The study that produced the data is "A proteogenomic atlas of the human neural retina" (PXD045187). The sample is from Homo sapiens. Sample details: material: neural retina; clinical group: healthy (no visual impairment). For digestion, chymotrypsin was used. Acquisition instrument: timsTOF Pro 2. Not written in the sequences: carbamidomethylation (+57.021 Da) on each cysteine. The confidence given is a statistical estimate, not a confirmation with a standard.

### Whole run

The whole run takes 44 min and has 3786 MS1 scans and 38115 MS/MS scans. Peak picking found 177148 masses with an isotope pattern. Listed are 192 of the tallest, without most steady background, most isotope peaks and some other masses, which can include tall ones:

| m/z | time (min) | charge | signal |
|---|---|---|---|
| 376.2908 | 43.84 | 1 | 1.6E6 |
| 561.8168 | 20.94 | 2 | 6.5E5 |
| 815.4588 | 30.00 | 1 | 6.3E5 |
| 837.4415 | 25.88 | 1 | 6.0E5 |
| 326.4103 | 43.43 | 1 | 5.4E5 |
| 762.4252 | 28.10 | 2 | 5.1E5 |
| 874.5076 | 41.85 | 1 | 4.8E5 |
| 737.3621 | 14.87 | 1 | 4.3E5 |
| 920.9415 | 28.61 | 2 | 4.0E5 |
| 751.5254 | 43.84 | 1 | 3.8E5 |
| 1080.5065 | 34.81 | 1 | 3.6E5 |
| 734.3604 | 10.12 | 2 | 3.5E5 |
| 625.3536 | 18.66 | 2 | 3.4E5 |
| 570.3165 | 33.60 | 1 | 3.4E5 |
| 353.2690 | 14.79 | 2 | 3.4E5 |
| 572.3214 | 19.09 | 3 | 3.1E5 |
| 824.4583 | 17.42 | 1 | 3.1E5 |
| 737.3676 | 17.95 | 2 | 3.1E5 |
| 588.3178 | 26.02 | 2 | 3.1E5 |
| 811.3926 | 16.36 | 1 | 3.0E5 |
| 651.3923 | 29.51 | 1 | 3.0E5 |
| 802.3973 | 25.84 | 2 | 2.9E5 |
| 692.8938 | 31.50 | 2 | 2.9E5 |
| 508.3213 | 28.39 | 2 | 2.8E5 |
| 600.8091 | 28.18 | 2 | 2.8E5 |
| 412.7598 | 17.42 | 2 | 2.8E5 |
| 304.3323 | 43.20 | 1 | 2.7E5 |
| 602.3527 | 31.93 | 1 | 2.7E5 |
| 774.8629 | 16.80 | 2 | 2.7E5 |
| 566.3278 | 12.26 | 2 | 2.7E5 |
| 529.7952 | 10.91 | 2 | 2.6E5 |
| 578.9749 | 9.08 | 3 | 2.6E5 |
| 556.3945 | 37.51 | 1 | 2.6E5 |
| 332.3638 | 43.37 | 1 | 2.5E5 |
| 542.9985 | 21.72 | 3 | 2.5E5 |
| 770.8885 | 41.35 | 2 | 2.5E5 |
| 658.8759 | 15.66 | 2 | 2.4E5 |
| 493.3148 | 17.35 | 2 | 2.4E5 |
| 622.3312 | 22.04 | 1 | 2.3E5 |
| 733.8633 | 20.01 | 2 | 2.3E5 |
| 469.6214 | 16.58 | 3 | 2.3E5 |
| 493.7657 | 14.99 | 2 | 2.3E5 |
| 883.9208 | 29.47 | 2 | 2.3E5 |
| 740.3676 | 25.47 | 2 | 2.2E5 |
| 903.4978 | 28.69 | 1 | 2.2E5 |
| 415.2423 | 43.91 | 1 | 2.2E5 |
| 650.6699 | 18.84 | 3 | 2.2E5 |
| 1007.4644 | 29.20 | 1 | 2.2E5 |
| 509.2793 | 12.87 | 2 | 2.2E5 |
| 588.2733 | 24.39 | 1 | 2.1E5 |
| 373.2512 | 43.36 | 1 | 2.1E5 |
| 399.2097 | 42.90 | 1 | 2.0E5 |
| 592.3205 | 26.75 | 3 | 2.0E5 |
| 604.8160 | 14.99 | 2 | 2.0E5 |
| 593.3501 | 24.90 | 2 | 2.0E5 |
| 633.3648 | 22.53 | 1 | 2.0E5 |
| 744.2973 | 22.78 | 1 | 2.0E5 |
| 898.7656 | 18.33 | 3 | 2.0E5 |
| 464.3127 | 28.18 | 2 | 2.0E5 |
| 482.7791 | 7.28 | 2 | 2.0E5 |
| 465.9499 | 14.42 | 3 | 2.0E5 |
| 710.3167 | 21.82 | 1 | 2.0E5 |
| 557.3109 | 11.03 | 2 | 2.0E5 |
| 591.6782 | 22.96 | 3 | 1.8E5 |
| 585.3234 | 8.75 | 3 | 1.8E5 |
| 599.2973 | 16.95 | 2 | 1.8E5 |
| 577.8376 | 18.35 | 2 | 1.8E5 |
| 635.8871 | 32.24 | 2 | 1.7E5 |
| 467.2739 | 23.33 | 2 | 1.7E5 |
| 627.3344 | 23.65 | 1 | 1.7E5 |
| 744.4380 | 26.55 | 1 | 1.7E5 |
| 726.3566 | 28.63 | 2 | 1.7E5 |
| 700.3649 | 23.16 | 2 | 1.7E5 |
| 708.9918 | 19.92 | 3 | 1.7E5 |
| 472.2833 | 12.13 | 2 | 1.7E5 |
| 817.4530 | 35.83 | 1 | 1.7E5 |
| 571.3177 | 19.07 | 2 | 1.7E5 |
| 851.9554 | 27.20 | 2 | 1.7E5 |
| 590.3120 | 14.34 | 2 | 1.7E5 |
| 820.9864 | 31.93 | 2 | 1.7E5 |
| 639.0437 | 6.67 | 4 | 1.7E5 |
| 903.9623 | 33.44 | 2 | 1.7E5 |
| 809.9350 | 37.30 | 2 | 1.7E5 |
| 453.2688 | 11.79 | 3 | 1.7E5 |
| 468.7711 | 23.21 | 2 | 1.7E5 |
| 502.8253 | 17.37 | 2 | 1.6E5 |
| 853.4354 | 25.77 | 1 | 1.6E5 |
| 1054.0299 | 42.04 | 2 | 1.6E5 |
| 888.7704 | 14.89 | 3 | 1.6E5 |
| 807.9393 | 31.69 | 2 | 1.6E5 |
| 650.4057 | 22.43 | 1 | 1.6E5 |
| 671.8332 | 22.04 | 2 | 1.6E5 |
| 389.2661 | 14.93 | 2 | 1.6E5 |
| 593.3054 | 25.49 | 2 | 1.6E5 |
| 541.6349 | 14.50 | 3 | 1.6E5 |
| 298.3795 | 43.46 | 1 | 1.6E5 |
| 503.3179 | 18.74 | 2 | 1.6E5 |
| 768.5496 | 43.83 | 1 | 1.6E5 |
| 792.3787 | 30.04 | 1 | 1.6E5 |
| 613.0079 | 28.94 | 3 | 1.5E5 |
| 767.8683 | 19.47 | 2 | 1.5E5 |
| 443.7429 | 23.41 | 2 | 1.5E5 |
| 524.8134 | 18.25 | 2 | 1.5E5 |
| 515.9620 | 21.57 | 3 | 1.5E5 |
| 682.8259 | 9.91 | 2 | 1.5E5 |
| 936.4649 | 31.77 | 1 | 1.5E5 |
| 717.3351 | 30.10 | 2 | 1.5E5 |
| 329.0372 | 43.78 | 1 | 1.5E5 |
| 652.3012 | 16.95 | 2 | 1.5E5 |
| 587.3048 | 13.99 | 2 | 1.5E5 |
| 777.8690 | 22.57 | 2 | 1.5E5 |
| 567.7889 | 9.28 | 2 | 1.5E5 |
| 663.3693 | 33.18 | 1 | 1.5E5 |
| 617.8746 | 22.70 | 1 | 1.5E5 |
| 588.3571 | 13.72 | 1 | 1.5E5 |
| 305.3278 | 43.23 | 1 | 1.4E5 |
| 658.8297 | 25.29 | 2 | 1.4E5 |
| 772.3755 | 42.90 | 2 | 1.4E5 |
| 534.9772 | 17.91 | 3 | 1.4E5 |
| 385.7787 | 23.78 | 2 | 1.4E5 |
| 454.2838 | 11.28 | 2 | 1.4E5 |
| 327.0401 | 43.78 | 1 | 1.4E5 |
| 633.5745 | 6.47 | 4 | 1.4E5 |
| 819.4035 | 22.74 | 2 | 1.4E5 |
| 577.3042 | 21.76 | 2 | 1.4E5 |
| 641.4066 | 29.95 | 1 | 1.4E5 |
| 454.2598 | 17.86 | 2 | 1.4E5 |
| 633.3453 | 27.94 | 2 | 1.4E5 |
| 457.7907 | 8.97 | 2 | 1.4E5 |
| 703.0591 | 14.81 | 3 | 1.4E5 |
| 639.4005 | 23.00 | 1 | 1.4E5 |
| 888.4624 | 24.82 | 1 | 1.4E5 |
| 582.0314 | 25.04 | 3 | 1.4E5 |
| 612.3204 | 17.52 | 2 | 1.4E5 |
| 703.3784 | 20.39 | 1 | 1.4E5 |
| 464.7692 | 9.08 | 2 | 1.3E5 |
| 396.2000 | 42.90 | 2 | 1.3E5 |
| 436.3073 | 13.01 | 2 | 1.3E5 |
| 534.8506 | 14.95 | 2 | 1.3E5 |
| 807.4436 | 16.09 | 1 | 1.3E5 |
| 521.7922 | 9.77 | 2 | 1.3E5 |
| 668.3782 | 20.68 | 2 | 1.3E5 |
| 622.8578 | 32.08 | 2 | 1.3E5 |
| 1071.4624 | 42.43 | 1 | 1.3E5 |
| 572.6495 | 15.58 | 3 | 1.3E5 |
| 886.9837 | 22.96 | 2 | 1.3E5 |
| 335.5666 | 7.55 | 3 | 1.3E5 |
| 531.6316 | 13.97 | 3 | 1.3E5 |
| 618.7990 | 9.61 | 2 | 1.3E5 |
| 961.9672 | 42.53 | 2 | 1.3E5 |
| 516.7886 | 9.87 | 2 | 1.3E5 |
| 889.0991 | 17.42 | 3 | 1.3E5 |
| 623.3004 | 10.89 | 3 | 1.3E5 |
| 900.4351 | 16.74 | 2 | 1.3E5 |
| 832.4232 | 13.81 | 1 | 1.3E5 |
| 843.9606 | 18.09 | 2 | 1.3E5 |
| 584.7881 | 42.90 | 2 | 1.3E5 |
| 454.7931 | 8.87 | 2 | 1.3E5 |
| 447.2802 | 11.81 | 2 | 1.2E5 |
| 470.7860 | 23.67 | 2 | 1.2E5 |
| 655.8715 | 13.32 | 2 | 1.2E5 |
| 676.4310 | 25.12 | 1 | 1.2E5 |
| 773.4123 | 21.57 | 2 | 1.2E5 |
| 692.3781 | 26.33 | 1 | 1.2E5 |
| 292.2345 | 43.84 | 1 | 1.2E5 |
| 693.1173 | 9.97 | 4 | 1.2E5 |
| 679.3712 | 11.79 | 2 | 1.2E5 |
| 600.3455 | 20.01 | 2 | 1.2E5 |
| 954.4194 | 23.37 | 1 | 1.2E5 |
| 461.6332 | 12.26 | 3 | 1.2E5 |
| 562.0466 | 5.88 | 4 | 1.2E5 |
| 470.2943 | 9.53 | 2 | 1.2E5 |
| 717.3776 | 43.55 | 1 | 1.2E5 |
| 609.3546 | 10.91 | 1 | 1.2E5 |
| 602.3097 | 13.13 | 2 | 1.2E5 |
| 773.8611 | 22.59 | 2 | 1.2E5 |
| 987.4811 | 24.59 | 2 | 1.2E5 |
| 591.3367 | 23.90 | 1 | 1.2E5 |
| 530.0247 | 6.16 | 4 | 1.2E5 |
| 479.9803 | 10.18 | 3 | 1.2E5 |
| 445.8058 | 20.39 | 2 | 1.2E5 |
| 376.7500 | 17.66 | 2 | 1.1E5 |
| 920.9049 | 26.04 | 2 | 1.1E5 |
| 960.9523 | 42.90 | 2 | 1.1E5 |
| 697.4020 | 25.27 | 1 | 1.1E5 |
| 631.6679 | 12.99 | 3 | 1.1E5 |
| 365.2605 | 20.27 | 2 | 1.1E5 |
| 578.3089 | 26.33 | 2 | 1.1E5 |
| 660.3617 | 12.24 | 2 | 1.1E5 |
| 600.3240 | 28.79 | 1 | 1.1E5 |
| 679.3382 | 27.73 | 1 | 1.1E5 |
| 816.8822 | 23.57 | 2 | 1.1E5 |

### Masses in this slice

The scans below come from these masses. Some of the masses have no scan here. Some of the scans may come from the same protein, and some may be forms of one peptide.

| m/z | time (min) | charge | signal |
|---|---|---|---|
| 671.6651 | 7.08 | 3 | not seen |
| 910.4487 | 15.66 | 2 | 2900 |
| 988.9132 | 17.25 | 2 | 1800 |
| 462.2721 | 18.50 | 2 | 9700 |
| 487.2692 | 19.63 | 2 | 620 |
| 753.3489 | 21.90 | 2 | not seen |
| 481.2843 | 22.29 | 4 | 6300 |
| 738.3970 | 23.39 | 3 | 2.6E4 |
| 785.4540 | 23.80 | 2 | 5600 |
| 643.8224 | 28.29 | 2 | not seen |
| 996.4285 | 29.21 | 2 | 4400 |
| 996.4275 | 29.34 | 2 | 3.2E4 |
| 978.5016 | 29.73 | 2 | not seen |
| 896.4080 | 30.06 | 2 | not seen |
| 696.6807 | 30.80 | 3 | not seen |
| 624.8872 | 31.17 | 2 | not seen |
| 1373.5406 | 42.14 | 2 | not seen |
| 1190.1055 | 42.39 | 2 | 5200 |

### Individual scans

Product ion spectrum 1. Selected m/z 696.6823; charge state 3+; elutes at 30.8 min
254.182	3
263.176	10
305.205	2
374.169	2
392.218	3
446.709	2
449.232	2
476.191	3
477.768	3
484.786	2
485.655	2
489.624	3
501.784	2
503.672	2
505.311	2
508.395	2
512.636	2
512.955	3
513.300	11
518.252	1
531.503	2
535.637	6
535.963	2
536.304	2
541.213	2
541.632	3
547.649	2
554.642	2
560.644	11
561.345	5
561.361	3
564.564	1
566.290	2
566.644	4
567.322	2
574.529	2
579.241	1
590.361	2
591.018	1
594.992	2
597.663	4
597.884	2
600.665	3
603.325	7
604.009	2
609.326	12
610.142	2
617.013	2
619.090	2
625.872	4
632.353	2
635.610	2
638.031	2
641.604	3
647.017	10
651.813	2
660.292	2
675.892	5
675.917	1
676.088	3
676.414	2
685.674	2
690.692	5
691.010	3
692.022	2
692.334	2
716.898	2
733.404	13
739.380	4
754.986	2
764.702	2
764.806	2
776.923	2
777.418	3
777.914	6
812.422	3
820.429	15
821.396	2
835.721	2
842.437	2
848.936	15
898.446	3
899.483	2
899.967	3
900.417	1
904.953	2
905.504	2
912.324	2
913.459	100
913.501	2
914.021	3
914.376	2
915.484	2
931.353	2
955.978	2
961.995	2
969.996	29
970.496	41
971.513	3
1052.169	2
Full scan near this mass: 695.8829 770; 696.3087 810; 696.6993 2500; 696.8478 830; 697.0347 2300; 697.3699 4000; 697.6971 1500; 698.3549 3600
Assignments:
y3-H2O	374.169
b5	513.300
y5-H2O	518.252
b10 2+	561.345
b13 2+	675.892
parent-H2O 3+	690.692
parent-NH3 3+	691.010
b14 2+	733.404
b7	739.380
b15 2+	776.923
b15 2+ M+1	777.418
b15 2+ M+2	777.914
b16 2+	820.429
b17 2+	848.936
b18-NH3 2+	904.953
b18 2+	913.459
b19 2+	969.996
b19 2+ M+1	970.496
Proposed peptide: ARGLDPERIIGATDSSGELM (high)
From: Chromobox protein homolog 3 (CBX3, Q13185)

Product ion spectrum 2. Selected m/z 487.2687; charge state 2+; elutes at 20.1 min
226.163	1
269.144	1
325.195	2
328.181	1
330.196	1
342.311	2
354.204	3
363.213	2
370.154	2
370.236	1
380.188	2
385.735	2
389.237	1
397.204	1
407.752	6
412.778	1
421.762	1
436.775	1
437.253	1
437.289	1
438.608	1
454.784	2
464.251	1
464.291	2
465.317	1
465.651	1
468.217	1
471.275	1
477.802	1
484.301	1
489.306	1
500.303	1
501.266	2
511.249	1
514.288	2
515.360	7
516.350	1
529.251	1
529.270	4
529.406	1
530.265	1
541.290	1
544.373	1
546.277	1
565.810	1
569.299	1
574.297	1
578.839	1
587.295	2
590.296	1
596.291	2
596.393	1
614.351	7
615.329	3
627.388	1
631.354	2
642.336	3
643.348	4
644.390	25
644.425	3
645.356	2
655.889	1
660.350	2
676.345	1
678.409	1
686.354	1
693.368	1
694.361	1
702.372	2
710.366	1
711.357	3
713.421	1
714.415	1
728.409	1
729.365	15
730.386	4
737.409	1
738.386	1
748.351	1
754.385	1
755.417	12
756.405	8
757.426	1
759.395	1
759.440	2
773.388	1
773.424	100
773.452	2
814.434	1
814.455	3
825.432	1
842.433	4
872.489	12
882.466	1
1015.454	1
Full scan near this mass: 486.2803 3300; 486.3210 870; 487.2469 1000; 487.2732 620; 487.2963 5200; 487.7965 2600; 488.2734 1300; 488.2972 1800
Assignments:
int. EERN	529.251
b5	615.329
y5	644.390
b6-H2O	711.357
b6	729.365
y6-H2O	755.417
y6-NH3	756.405
y6	773.424
a7	814.455
b7-NH3	825.432
b7	842.433
y7	872.489
Proposed peptide: TVEERNLL (very high)
From: 14-3-3 protein epsilon (YWHAE, P62258)

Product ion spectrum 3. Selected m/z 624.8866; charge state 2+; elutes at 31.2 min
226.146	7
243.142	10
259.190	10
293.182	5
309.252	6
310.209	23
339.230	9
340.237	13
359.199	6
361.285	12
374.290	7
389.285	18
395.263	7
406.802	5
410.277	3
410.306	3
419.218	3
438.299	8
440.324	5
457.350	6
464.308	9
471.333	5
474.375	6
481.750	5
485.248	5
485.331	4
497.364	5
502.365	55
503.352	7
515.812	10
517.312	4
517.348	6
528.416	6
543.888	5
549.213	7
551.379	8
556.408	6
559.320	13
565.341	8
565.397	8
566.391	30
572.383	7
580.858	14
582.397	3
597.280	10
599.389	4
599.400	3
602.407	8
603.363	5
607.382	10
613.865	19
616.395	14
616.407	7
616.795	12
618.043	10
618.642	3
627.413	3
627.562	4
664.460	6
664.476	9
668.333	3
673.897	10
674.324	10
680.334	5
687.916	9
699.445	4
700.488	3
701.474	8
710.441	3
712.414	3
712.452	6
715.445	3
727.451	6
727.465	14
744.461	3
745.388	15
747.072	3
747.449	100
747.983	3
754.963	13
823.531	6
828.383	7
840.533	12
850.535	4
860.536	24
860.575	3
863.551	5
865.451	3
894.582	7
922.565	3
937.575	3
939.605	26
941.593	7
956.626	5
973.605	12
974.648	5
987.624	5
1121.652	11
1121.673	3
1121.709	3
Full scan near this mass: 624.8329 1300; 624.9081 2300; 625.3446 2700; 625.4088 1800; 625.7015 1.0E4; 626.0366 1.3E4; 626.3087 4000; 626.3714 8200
Assignments:
b5	599.389
a6	699.445
b6-NH3	710.441
b6	727.451
y6	747.449
b7	840.533
y7	860.536
b8-NH3	922.565
b8	939.605
y8	973.605
Proposed peptide: KFIIPQIVKY (very high)
From: L-lactate dehydrogenase B chain (LDHB, P07195)

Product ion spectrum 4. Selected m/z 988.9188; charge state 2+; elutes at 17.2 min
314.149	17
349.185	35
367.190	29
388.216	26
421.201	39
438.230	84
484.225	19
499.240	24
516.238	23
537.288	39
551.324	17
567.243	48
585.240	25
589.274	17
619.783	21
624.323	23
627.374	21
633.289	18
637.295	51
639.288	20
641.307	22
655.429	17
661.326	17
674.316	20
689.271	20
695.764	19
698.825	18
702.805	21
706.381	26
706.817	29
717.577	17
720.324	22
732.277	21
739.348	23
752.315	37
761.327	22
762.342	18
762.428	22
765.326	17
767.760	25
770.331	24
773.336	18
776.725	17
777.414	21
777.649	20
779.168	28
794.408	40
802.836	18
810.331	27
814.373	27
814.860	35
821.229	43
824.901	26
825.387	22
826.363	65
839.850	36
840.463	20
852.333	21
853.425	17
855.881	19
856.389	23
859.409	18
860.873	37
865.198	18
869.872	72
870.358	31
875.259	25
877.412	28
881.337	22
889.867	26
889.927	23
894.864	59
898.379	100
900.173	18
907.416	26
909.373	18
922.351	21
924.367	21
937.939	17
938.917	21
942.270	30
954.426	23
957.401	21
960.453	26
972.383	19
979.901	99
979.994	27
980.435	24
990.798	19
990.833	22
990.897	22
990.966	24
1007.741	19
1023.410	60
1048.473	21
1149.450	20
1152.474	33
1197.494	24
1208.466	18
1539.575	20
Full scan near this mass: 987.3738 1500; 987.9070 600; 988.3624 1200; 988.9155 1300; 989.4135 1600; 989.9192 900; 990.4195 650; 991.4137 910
Assignments:
y5	537.288
b10-H2O 2+	567.243
b11 2+	619.783
y6	624.323
b5	637.295
y7	739.348
b6	752.315
b14-H2O 2+	761.327
b14 2+	770.331
y8	826.363
b16-H2O 2+	860.873
b16 2+	869.872
b17-NH3 2+	889.867
b17 2+	898.379
b8	924.367
y9	954.426
parent-H2O 2+	979.901
parent-NH3 2+	980.435
b9	1023.410
y12-NH3	1208.466
Proposed peptide: ACKNYDGDVQSDSVAQGY (very high)
From: Isocitrate dehydrogenase [NADP] cytoplasmic (IDH1, O75874)

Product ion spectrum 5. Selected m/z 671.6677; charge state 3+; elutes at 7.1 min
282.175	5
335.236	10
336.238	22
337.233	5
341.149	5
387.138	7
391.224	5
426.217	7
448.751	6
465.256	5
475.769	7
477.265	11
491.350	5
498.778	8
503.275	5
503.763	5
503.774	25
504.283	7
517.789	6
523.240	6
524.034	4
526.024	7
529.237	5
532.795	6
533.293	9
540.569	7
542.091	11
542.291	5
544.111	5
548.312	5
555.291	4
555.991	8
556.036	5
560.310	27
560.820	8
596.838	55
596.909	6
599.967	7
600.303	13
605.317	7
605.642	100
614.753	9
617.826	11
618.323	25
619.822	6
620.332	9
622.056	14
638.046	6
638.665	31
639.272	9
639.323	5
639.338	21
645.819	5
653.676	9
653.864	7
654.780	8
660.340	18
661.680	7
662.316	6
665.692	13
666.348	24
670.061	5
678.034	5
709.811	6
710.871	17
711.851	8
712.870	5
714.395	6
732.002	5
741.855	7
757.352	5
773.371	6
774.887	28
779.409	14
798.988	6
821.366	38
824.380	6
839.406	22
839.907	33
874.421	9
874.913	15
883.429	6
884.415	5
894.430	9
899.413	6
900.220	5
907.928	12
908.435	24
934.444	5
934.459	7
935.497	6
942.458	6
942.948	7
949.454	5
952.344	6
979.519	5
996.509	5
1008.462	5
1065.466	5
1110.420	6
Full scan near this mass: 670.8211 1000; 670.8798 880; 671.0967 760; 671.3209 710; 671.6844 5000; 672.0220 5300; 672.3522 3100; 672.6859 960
Assignments:
b4	465.256
y10 2+	503.763
b9 2+	504.283
b10 2+	532.795
y11 2+	560.310
y11 2+ M+1	560.820
b11 2+	596.838
y12 2+	617.826
b13 2+	653.864
parent-H2O 3+	665.692
b14 2+	710.871
y15 2+	774.887
b7	779.409
y8	821.366
y16 2+	839.406
b16 2+	839.907
b17-H2O 2+	874.421
b17-NH3 2+	874.913
b17 2+	883.429
b8	894.430
y17-NH3 2+	899.413
y17 2+	907.928
y17 2+ M+1	908.435
y9	949.454
Proposed peptide: VVHEKADDLGKGGNEESTK (very high)
From: Superoxide dismutase [Cu-Zn] (SOD1, P00441)

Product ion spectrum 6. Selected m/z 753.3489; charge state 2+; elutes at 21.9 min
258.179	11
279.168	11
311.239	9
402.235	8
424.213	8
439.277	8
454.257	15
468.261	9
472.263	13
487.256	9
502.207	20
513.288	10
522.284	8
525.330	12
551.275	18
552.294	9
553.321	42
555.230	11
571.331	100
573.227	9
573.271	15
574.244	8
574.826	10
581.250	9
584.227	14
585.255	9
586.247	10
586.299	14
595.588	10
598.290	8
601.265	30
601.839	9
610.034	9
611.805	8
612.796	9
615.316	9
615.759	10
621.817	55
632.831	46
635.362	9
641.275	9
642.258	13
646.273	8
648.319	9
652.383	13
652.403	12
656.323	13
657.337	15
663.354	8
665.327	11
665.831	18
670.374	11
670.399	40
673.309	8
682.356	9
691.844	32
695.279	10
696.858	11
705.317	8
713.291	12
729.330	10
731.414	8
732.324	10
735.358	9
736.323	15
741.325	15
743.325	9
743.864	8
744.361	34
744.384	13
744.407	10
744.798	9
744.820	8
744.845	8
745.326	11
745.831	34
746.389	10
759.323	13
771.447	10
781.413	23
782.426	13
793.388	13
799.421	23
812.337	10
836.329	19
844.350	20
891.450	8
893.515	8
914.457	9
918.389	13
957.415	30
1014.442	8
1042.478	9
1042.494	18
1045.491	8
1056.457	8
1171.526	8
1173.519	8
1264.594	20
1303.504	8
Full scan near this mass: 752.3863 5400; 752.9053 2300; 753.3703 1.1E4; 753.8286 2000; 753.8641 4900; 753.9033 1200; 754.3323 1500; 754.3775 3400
Assignments:
b6	571.331
b7-H2O	652.383
b7	670.374
parent-H2O 2+	744.361
parent-NH3 2+	744.845
b8-H2O	781.413
b8-H2O M+1	782.426
b8	799.421
y8	836.329
y9-NH3	918.389
b10	1042.494
b11	1171.526
Proposed peptide: VASVDVVENEEASAS (high)
From: Dihydropteridine reductase (QDPR, P09417)

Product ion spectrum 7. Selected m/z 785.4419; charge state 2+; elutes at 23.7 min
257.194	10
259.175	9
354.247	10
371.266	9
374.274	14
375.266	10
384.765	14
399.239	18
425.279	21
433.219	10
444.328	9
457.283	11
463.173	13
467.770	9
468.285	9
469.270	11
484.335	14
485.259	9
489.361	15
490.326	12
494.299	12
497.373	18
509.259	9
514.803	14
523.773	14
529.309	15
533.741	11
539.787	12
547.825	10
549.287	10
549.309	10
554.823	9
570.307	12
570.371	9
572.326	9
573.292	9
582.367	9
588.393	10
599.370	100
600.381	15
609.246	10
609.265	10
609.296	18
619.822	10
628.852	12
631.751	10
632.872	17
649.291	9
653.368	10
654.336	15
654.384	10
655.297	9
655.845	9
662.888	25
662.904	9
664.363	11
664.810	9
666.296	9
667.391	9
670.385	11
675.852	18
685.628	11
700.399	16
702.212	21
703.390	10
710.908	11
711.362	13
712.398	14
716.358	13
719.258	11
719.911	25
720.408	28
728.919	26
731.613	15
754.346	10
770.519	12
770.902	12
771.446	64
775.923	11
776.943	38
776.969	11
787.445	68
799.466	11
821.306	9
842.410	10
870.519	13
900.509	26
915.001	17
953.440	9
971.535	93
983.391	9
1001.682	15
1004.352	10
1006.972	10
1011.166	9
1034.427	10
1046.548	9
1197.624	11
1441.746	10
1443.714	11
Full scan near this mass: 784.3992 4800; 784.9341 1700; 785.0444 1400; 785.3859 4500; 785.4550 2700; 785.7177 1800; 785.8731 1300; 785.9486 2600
Assignments:
y5	599.370
y5 M+1	600.381
y6-NH3	653.368
b12-NH3 2+	654.384
b12 2+	662.888
y6	670.385
b6	700.399
b13-H2O 2+	710.908
y13-H2O 2+	712.398
b13 2+	719.911
b13 2+ M+1	720.408
y7	771.446
parent-NH3 2+	776.943
b7	799.466
y8	870.519
b8	900.509
b9	971.535
Proposed peptide: KELLDTVTAPQKNL (very high)
From: Pigment epithelium-derived factor (SERPINF1, P36955)

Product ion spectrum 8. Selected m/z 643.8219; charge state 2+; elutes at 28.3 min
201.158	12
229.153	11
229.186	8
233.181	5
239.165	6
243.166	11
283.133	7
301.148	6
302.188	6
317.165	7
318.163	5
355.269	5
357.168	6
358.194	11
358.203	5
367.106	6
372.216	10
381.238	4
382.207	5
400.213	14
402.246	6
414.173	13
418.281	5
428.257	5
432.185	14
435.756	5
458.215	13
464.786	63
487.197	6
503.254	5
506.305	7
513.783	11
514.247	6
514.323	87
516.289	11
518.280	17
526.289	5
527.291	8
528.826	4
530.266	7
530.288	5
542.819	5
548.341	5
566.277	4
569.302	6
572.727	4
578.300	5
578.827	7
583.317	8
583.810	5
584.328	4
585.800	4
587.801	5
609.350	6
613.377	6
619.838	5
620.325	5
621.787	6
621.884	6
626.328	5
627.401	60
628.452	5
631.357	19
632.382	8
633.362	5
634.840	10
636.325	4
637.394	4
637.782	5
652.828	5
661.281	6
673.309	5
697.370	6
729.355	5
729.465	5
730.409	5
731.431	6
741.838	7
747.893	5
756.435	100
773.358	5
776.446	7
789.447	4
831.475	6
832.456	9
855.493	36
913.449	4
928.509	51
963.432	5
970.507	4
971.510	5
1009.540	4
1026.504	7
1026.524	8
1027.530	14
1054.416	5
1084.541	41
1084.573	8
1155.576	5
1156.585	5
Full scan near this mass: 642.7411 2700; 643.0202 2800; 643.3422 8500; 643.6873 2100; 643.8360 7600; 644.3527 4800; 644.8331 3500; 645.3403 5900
Assignments:
y3-NH3	400.213
y7 2+	428.257
y4	514.323
y11-H2O 2+	569.302
y11 2+	578.300
y5-H2O	609.350
y5	627.401
parent-H2O 2+	634.840
y6	756.435
b8	773.358
y7	855.493
y8	970.507
y8 M+1	971.510
y9-H2O	1009.540
b10	1026.504
y9	1027.530
y10	1084.573
b11	1155.576
b11 M+1	1156.585
Proposed peptide: MAGGDVELPREL (very high)
From: Complexin-3 (CPLX3, Q8WVH0)

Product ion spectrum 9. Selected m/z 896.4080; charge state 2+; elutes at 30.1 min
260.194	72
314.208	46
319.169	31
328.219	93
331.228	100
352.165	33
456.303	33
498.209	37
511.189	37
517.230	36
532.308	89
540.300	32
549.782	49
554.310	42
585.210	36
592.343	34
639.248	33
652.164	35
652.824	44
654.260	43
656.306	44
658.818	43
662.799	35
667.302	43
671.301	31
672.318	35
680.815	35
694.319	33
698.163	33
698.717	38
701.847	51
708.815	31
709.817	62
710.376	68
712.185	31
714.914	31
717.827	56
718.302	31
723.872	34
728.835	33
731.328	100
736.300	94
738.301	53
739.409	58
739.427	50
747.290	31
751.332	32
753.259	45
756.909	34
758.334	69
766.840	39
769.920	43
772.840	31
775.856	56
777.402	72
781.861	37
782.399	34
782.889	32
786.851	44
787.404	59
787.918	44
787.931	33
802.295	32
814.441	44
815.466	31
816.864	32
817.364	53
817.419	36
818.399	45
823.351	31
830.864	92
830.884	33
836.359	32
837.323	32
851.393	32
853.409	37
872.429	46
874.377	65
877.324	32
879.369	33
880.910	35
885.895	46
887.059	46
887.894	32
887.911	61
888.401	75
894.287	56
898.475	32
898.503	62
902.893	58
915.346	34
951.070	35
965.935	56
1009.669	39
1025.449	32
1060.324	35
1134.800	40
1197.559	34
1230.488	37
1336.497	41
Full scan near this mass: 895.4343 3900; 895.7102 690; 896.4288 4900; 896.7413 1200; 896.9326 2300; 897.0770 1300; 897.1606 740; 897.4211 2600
Assignments:
y6	694.319
b12 2+	731.328
b6	739.409
b13-NH3 2+	758.334
b13 2+	766.840
y7	823.351
b14 2+	830.864
y8-CH4SO	874.377
parent-NH3 2+	887.894
y11	1336.497
Proposed peptide: LDVKPWDDETDM(+15.99)AQL (high)
From: Elongation factor 1-delta (EEF1D, P29692)

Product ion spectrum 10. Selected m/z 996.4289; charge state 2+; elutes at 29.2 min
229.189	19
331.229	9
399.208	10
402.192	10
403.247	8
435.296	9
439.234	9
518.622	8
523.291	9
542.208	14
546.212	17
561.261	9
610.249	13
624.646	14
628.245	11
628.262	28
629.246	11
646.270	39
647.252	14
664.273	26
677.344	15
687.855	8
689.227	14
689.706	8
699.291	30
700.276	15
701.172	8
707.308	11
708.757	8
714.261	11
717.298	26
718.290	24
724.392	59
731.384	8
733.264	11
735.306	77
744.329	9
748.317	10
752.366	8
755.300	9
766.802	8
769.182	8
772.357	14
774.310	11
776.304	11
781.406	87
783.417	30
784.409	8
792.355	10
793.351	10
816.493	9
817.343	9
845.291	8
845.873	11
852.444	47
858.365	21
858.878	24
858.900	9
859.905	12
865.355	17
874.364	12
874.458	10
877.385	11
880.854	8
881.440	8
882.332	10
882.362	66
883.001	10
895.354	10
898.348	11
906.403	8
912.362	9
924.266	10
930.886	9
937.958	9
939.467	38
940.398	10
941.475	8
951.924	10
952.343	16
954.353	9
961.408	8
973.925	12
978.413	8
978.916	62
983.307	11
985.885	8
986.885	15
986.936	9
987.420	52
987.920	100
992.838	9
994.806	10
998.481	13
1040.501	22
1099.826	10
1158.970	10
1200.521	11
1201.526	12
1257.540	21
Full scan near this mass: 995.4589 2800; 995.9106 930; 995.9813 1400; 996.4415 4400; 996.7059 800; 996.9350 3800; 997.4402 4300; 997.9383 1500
Assignments:
b6-H2O	646.270
b6-NH3	647.252
b6	664.273
a7	707.308
b7-H2O	717.298
b7-NH3	718.290
y6	724.392
b7	735.306
y15 2+	772.357
b8-H2O	774.310
y7	781.406
y8	852.444
y17 2+	858.365
y17 2+ M+1	858.878
b17 2+	882.362
b18 2+	930.886
y9	939.467
b9	952.343
parent-H2O 2+	987.420
parent-NH3 2+	987.920
y10	1040.501
y11	1200.521
y11 M+1	1201.526
y12	1257.540
Proposed peptide: EFGDNTAGCTSAGPHFNPL (very high)
From: Superoxide dismutase [Cu-Zn] (SOD1, P00441)

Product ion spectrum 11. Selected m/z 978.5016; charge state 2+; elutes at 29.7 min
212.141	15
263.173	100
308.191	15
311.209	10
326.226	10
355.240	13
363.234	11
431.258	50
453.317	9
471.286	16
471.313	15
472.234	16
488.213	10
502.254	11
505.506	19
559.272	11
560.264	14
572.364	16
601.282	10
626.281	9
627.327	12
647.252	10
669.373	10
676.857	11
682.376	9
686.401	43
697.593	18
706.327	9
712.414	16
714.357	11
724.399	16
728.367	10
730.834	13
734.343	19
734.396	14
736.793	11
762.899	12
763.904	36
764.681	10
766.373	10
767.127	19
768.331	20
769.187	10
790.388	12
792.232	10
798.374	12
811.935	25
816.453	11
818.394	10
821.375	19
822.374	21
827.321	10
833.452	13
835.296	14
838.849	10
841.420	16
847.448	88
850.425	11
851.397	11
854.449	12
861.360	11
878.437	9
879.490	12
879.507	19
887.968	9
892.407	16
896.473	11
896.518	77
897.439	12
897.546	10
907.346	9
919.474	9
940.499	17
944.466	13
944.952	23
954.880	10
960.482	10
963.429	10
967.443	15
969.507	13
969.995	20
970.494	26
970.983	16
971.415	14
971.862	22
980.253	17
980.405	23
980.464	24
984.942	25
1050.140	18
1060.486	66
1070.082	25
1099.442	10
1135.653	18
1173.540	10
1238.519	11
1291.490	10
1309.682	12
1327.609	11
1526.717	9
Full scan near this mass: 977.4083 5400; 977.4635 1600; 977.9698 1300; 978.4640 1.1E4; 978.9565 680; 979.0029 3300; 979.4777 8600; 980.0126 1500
Assignments:
b4	471.286
b6-NH3	669.373
b6	686.401
y7	734.343
b16 2+	811.935
y8	821.375
b17 2+	847.448
b8-NH3	879.490
y9	892.407
b8	896.518
y18-NH3 2+	919.474
y10	963.429
parent-H2O 2+	969.507
parent-NH3 2+	969.995
parent-NH3 2+ M+1	970.494
parent-NH3 2+ M+2	970.983
y11	1060.486
b11	1135.653
y12	1173.540
b13	1309.682
Proposed peptide: TQKITNPLPAASSTDPAPF (very high)
From: Isoform 10 of Sorbin and SH3 domain-containing protein 2 (SORBS2, O94875-10)

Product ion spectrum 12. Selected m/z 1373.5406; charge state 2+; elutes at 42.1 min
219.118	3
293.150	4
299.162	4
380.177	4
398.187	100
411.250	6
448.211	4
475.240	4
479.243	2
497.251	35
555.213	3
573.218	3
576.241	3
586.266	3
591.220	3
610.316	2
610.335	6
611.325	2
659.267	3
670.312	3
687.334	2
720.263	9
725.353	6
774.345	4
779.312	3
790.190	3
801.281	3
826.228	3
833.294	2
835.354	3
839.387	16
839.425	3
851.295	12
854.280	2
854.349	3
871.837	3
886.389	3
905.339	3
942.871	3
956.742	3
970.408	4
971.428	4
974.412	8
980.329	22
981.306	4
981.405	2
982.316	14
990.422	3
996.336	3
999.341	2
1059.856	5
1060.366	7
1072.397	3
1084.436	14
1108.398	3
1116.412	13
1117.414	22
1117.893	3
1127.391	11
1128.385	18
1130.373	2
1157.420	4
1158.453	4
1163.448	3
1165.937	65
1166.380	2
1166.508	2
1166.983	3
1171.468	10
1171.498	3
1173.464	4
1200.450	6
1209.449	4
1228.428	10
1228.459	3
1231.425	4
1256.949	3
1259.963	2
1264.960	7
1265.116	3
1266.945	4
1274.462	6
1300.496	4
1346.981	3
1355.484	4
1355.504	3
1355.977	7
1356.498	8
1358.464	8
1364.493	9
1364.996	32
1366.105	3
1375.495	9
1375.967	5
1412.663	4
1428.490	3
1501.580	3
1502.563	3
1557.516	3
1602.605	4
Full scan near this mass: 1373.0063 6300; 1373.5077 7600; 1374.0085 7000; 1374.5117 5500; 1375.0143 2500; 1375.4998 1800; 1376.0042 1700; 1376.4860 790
Assignments:
b6-H2O	573.218
b6	591.220
y5	610.316
y5 M+1	611.325
b7	720.263
y6	725.353
b8-H2O	833.294
y7	839.387
b8	851.295
b9	980.329
b10	1127.391
b10 M+1	1128.385
a11	1200.450
b11	1228.459
b13	1428.490
b14	1557.516
Proposed peptide: TGEGMDEMEFTEAESNM(+15.99)NDLVSEY selected as M+2 (moderate); TGEGMDEMEFTEAESN(+0.98)M(+15.99)NDLVSEY selected as M+1 (very low)
The 1 Da shift has two readings: isotope or deamidation.
From: Tubulin beta-4B chain (TUBB4B, P68371) (or a close relative)

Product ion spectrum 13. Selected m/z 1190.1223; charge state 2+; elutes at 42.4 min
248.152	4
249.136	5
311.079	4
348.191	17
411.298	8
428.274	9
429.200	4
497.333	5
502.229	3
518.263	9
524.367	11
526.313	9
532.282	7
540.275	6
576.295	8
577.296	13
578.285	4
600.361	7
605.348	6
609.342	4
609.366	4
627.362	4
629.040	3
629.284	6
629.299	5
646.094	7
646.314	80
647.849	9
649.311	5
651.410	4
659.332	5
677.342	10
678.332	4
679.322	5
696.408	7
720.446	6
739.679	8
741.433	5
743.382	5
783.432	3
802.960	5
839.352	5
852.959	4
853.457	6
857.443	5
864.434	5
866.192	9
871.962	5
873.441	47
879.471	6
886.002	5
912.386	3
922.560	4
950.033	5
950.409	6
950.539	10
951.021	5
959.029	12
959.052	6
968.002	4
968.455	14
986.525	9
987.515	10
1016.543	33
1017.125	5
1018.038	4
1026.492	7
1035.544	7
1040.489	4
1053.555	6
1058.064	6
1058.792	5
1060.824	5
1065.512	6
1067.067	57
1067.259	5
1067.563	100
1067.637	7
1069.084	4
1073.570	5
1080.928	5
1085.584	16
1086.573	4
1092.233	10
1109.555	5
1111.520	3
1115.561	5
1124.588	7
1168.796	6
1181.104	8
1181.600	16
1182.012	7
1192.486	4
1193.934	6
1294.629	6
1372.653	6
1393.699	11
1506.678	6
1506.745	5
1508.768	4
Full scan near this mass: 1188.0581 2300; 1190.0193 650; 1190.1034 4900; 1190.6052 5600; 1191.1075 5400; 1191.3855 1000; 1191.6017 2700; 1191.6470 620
Assignments:
b7-NH3	629.284
b7	646.314
b15 2+	647.849
y6-H2O	659.332
y6	677.342
y8	873.441
b21-H2O 2+	950.033
b11-H2O	950.409
b21-NH3 2+	950.539
b21 2+	959.029
b11	968.455
y9	986.525
y9 M+1	987.515
b22 2+	1016.543
b23-H2O 2+	1058.064
b23 2+	1067.067
y10-H2O	1067.563
y10	1085.584
y10 M+1	1086.573
b24 2+	1115.561
parent-H2O 2+	1181.104
parent-NH3 2+	1181.600
b15	1294.629
b16	1393.699
b17	1506.745
Proposed peptide: AGKNSGMPPGAAAIAVLPVTLDTPM (high)
From: Dihydropteridine reductase (QDPR, P09417)

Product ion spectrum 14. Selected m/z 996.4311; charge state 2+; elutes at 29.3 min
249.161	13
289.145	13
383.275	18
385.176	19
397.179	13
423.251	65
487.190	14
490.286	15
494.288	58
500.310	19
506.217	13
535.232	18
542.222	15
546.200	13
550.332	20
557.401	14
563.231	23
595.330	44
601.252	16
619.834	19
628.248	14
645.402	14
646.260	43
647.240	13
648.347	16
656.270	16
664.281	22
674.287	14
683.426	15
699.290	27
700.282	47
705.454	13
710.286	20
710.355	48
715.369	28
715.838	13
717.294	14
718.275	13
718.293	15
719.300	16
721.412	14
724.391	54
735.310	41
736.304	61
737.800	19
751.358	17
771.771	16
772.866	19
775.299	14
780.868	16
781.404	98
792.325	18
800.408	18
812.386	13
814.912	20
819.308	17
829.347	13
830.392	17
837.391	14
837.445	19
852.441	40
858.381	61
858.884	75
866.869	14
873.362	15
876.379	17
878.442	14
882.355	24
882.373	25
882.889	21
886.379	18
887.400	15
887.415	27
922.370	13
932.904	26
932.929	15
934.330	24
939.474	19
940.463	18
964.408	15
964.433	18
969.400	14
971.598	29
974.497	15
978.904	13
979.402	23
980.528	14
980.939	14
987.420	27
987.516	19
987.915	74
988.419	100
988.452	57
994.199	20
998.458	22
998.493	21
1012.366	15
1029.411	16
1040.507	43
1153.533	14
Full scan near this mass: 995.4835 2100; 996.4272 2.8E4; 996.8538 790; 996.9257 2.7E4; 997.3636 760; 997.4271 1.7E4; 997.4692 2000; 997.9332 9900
Same precursor as scan 10 and at about the same time. Recurring here: that scan's b7, b17 2+, y6, y7, y8, y9, y10 and y17 2+.
Assignments:
y4	490.286
b5-NH3	546.200
b5	563.231
b6-H2O	646.260
b6-NH3	647.240
y13-NH3 2+	656.270
b6	664.281
b7-H2O	717.294
b7-NH3	718.275
y6	724.391
b7	735.310
b8-NH3	775.299
y7	781.404
b8	792.325
y8	852.441
y17 2+	858.381
y17 2+ M+1	858.884
b17-H2O 2+	873.362
b17 2+	882.355
b18-NH3 2+	922.370
b9-H2O	934.330
y9	939.474
y9 M+1	940.463
parent-H2O 2+	987.420
parent-NH3 2+	987.915
parent-NH3 2+ M+1	988.419
y10	1040.507
Proposed peptide: EFGDNTAGCTSAGPHFNPL (very high)
From: Superoxide dismutase [Cu-Zn] (SOD1, P00441)

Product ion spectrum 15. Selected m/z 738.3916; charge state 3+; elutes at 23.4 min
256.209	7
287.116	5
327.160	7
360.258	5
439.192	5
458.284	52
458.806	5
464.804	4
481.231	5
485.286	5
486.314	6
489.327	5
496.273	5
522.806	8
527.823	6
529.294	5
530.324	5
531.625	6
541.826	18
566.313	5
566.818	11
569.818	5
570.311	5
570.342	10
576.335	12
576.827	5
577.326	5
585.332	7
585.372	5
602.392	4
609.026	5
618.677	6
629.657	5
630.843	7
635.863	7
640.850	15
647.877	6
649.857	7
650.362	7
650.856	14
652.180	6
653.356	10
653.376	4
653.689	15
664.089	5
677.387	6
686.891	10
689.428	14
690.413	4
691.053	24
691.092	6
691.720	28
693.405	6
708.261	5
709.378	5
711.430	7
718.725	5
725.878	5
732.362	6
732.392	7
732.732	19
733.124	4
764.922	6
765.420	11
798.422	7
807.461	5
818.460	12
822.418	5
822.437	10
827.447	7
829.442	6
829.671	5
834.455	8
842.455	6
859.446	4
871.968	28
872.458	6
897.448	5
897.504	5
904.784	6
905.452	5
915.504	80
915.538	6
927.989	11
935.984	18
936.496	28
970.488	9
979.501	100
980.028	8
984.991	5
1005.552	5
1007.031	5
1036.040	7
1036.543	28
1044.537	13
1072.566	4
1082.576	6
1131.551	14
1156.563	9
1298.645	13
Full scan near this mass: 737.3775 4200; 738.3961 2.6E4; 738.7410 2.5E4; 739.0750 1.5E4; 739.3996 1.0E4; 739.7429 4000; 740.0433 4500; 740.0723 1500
Assignments:
int. RLQS	485.286
y9 2+	566.313
b6	570.311
b11-H2O 2+	576.335
b11-NH3 2+	576.827
b11-NH3 2+ M+1	577.326
b11 2+	585.332
y4-NH3	585.372
y4	602.392
b12-H2O 2+	640.850
b12 2+	649.857
b12 2+ M+1	650.362
y11 2+	686.891
y5	689.428
parent-H2O 3+	732.392
parent-NH3 3+	732.732
y12 2+	764.922
y12 2+ M+1	765.420
y6	818.460
y13 2+	822.437
y14 2+	871.968
y14 2+ M+1	872.458
y7-H2O	897.504
y7	915.504
y15 2+	935.984
b9-H2O	936.496
y16-H2O 2+	970.488
y16 2+	979.501
y17 2+	1036.040
y8	1044.537
b10	1082.576
y9	1131.551
b12	1298.645
Proposed peptide: AAISQVDRLQSEPESIRKW (very high)
From: Clathrin light chain A (CLTA, P09496)

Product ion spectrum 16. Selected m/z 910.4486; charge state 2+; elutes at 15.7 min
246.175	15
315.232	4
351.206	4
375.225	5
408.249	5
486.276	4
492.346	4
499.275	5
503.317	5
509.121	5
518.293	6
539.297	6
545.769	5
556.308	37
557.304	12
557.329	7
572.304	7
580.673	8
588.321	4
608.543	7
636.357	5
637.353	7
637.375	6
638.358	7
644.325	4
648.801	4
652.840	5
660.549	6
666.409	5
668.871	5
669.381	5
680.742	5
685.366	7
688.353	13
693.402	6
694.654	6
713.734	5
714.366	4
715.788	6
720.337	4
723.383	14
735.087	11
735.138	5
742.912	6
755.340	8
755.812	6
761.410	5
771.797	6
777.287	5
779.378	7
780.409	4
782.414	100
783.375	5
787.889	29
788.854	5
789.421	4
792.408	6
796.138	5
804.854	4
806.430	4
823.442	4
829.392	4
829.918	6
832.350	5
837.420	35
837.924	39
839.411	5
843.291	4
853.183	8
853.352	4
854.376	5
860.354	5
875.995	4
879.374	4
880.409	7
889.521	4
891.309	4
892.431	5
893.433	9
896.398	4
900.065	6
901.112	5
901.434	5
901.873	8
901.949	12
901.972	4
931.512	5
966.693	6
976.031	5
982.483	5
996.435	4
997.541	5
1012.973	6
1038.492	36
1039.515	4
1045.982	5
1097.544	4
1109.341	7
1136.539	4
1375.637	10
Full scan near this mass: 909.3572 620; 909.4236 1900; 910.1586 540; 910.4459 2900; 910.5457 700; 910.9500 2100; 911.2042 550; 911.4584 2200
Assignments:
y5-H2O	499.275
int. PAAAEV	539.297
b5	556.308
b5 M+1	557.304
y6	588.321
y7	685.366
b15-H2O 2+	714.366
b15 2+	723.383
b16-NH3 2+	779.378
y8	782.414
b16 2+	787.889
b17 2+	837.420
b17 2+ M+1	837.924
b9-NH3	892.431
y9-H2O	893.433
parent-H2O 2+	901.434
parent-NH3 2+	901.949
y10	982.483
b10	1038.492
Proposed peptide: RAQEAPGQAEPPAAAEVQ (moderate)
From: Na(+)/H(+) exchange regulatory cofactor NHE-RF1 (NHERF1, O14745), if the peptide is right

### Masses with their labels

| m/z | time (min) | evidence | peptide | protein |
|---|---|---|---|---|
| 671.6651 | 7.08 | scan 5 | VVHEKADDLGKGGNEESTK | SOD1 |
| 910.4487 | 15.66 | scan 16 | RAQEAPGQAEPPAAAEVQ (uncertain) | NHERF1, if the peptide is right |
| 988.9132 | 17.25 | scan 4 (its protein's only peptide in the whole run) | ACKNYDGDVQSDSVAQGY | IDH1 (rests on one peptide) |
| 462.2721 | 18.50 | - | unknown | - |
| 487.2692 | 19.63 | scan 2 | TVEERNLL | YWHAE |
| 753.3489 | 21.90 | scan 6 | VASVDVVENEEASAS | QDPR |
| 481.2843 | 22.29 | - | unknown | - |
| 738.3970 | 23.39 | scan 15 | AAISQVDRLQSEPESIRKW | CLTA |
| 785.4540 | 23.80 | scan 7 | KELLDTVTAPQKNL | SERPINF1 |
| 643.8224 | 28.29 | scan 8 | MAGGDVELPREL | CPLX3 |
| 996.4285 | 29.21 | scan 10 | EFGDNTAGCTSAGPHFNPL | SOD1 |
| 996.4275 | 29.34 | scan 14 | EFGDNTAGCTSAGPHFNPL | SOD1 |
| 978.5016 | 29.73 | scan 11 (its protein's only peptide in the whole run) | TQKITNPLPAASSTDPAPF | SORBS2 (rests on one peptide) |
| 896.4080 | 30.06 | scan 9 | LDVKPWDDETDM(+15.99)AQL | EEF1D |
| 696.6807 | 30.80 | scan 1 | ARGLDPERIIGATDSSGELM | CBX3 |
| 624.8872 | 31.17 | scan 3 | KFIIPQIVKY | LDHB |
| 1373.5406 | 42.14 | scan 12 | TGEGMDEMEFTEAESNM(+15.99)NDLVSEY selected as M+2 (uncertain) | TUBB4B (or a close relative) |
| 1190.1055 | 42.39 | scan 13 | AGKNSGMPPGAAAIAVLPVTLDTPM | QDPR |

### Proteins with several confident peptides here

- Scans 5, 10 and 14: 2 peptides of Superoxide dismutase [Cu-Zn] (SOD1, P00441). These scans cover residues 50-68 and 119-137 of its 154 residues.
- Scans 6 and 13: 2 peptides of Dihydropteridine reductase (QDPR, P09417). These scans cover residues 37-51 and 165-189 of its 244 residues.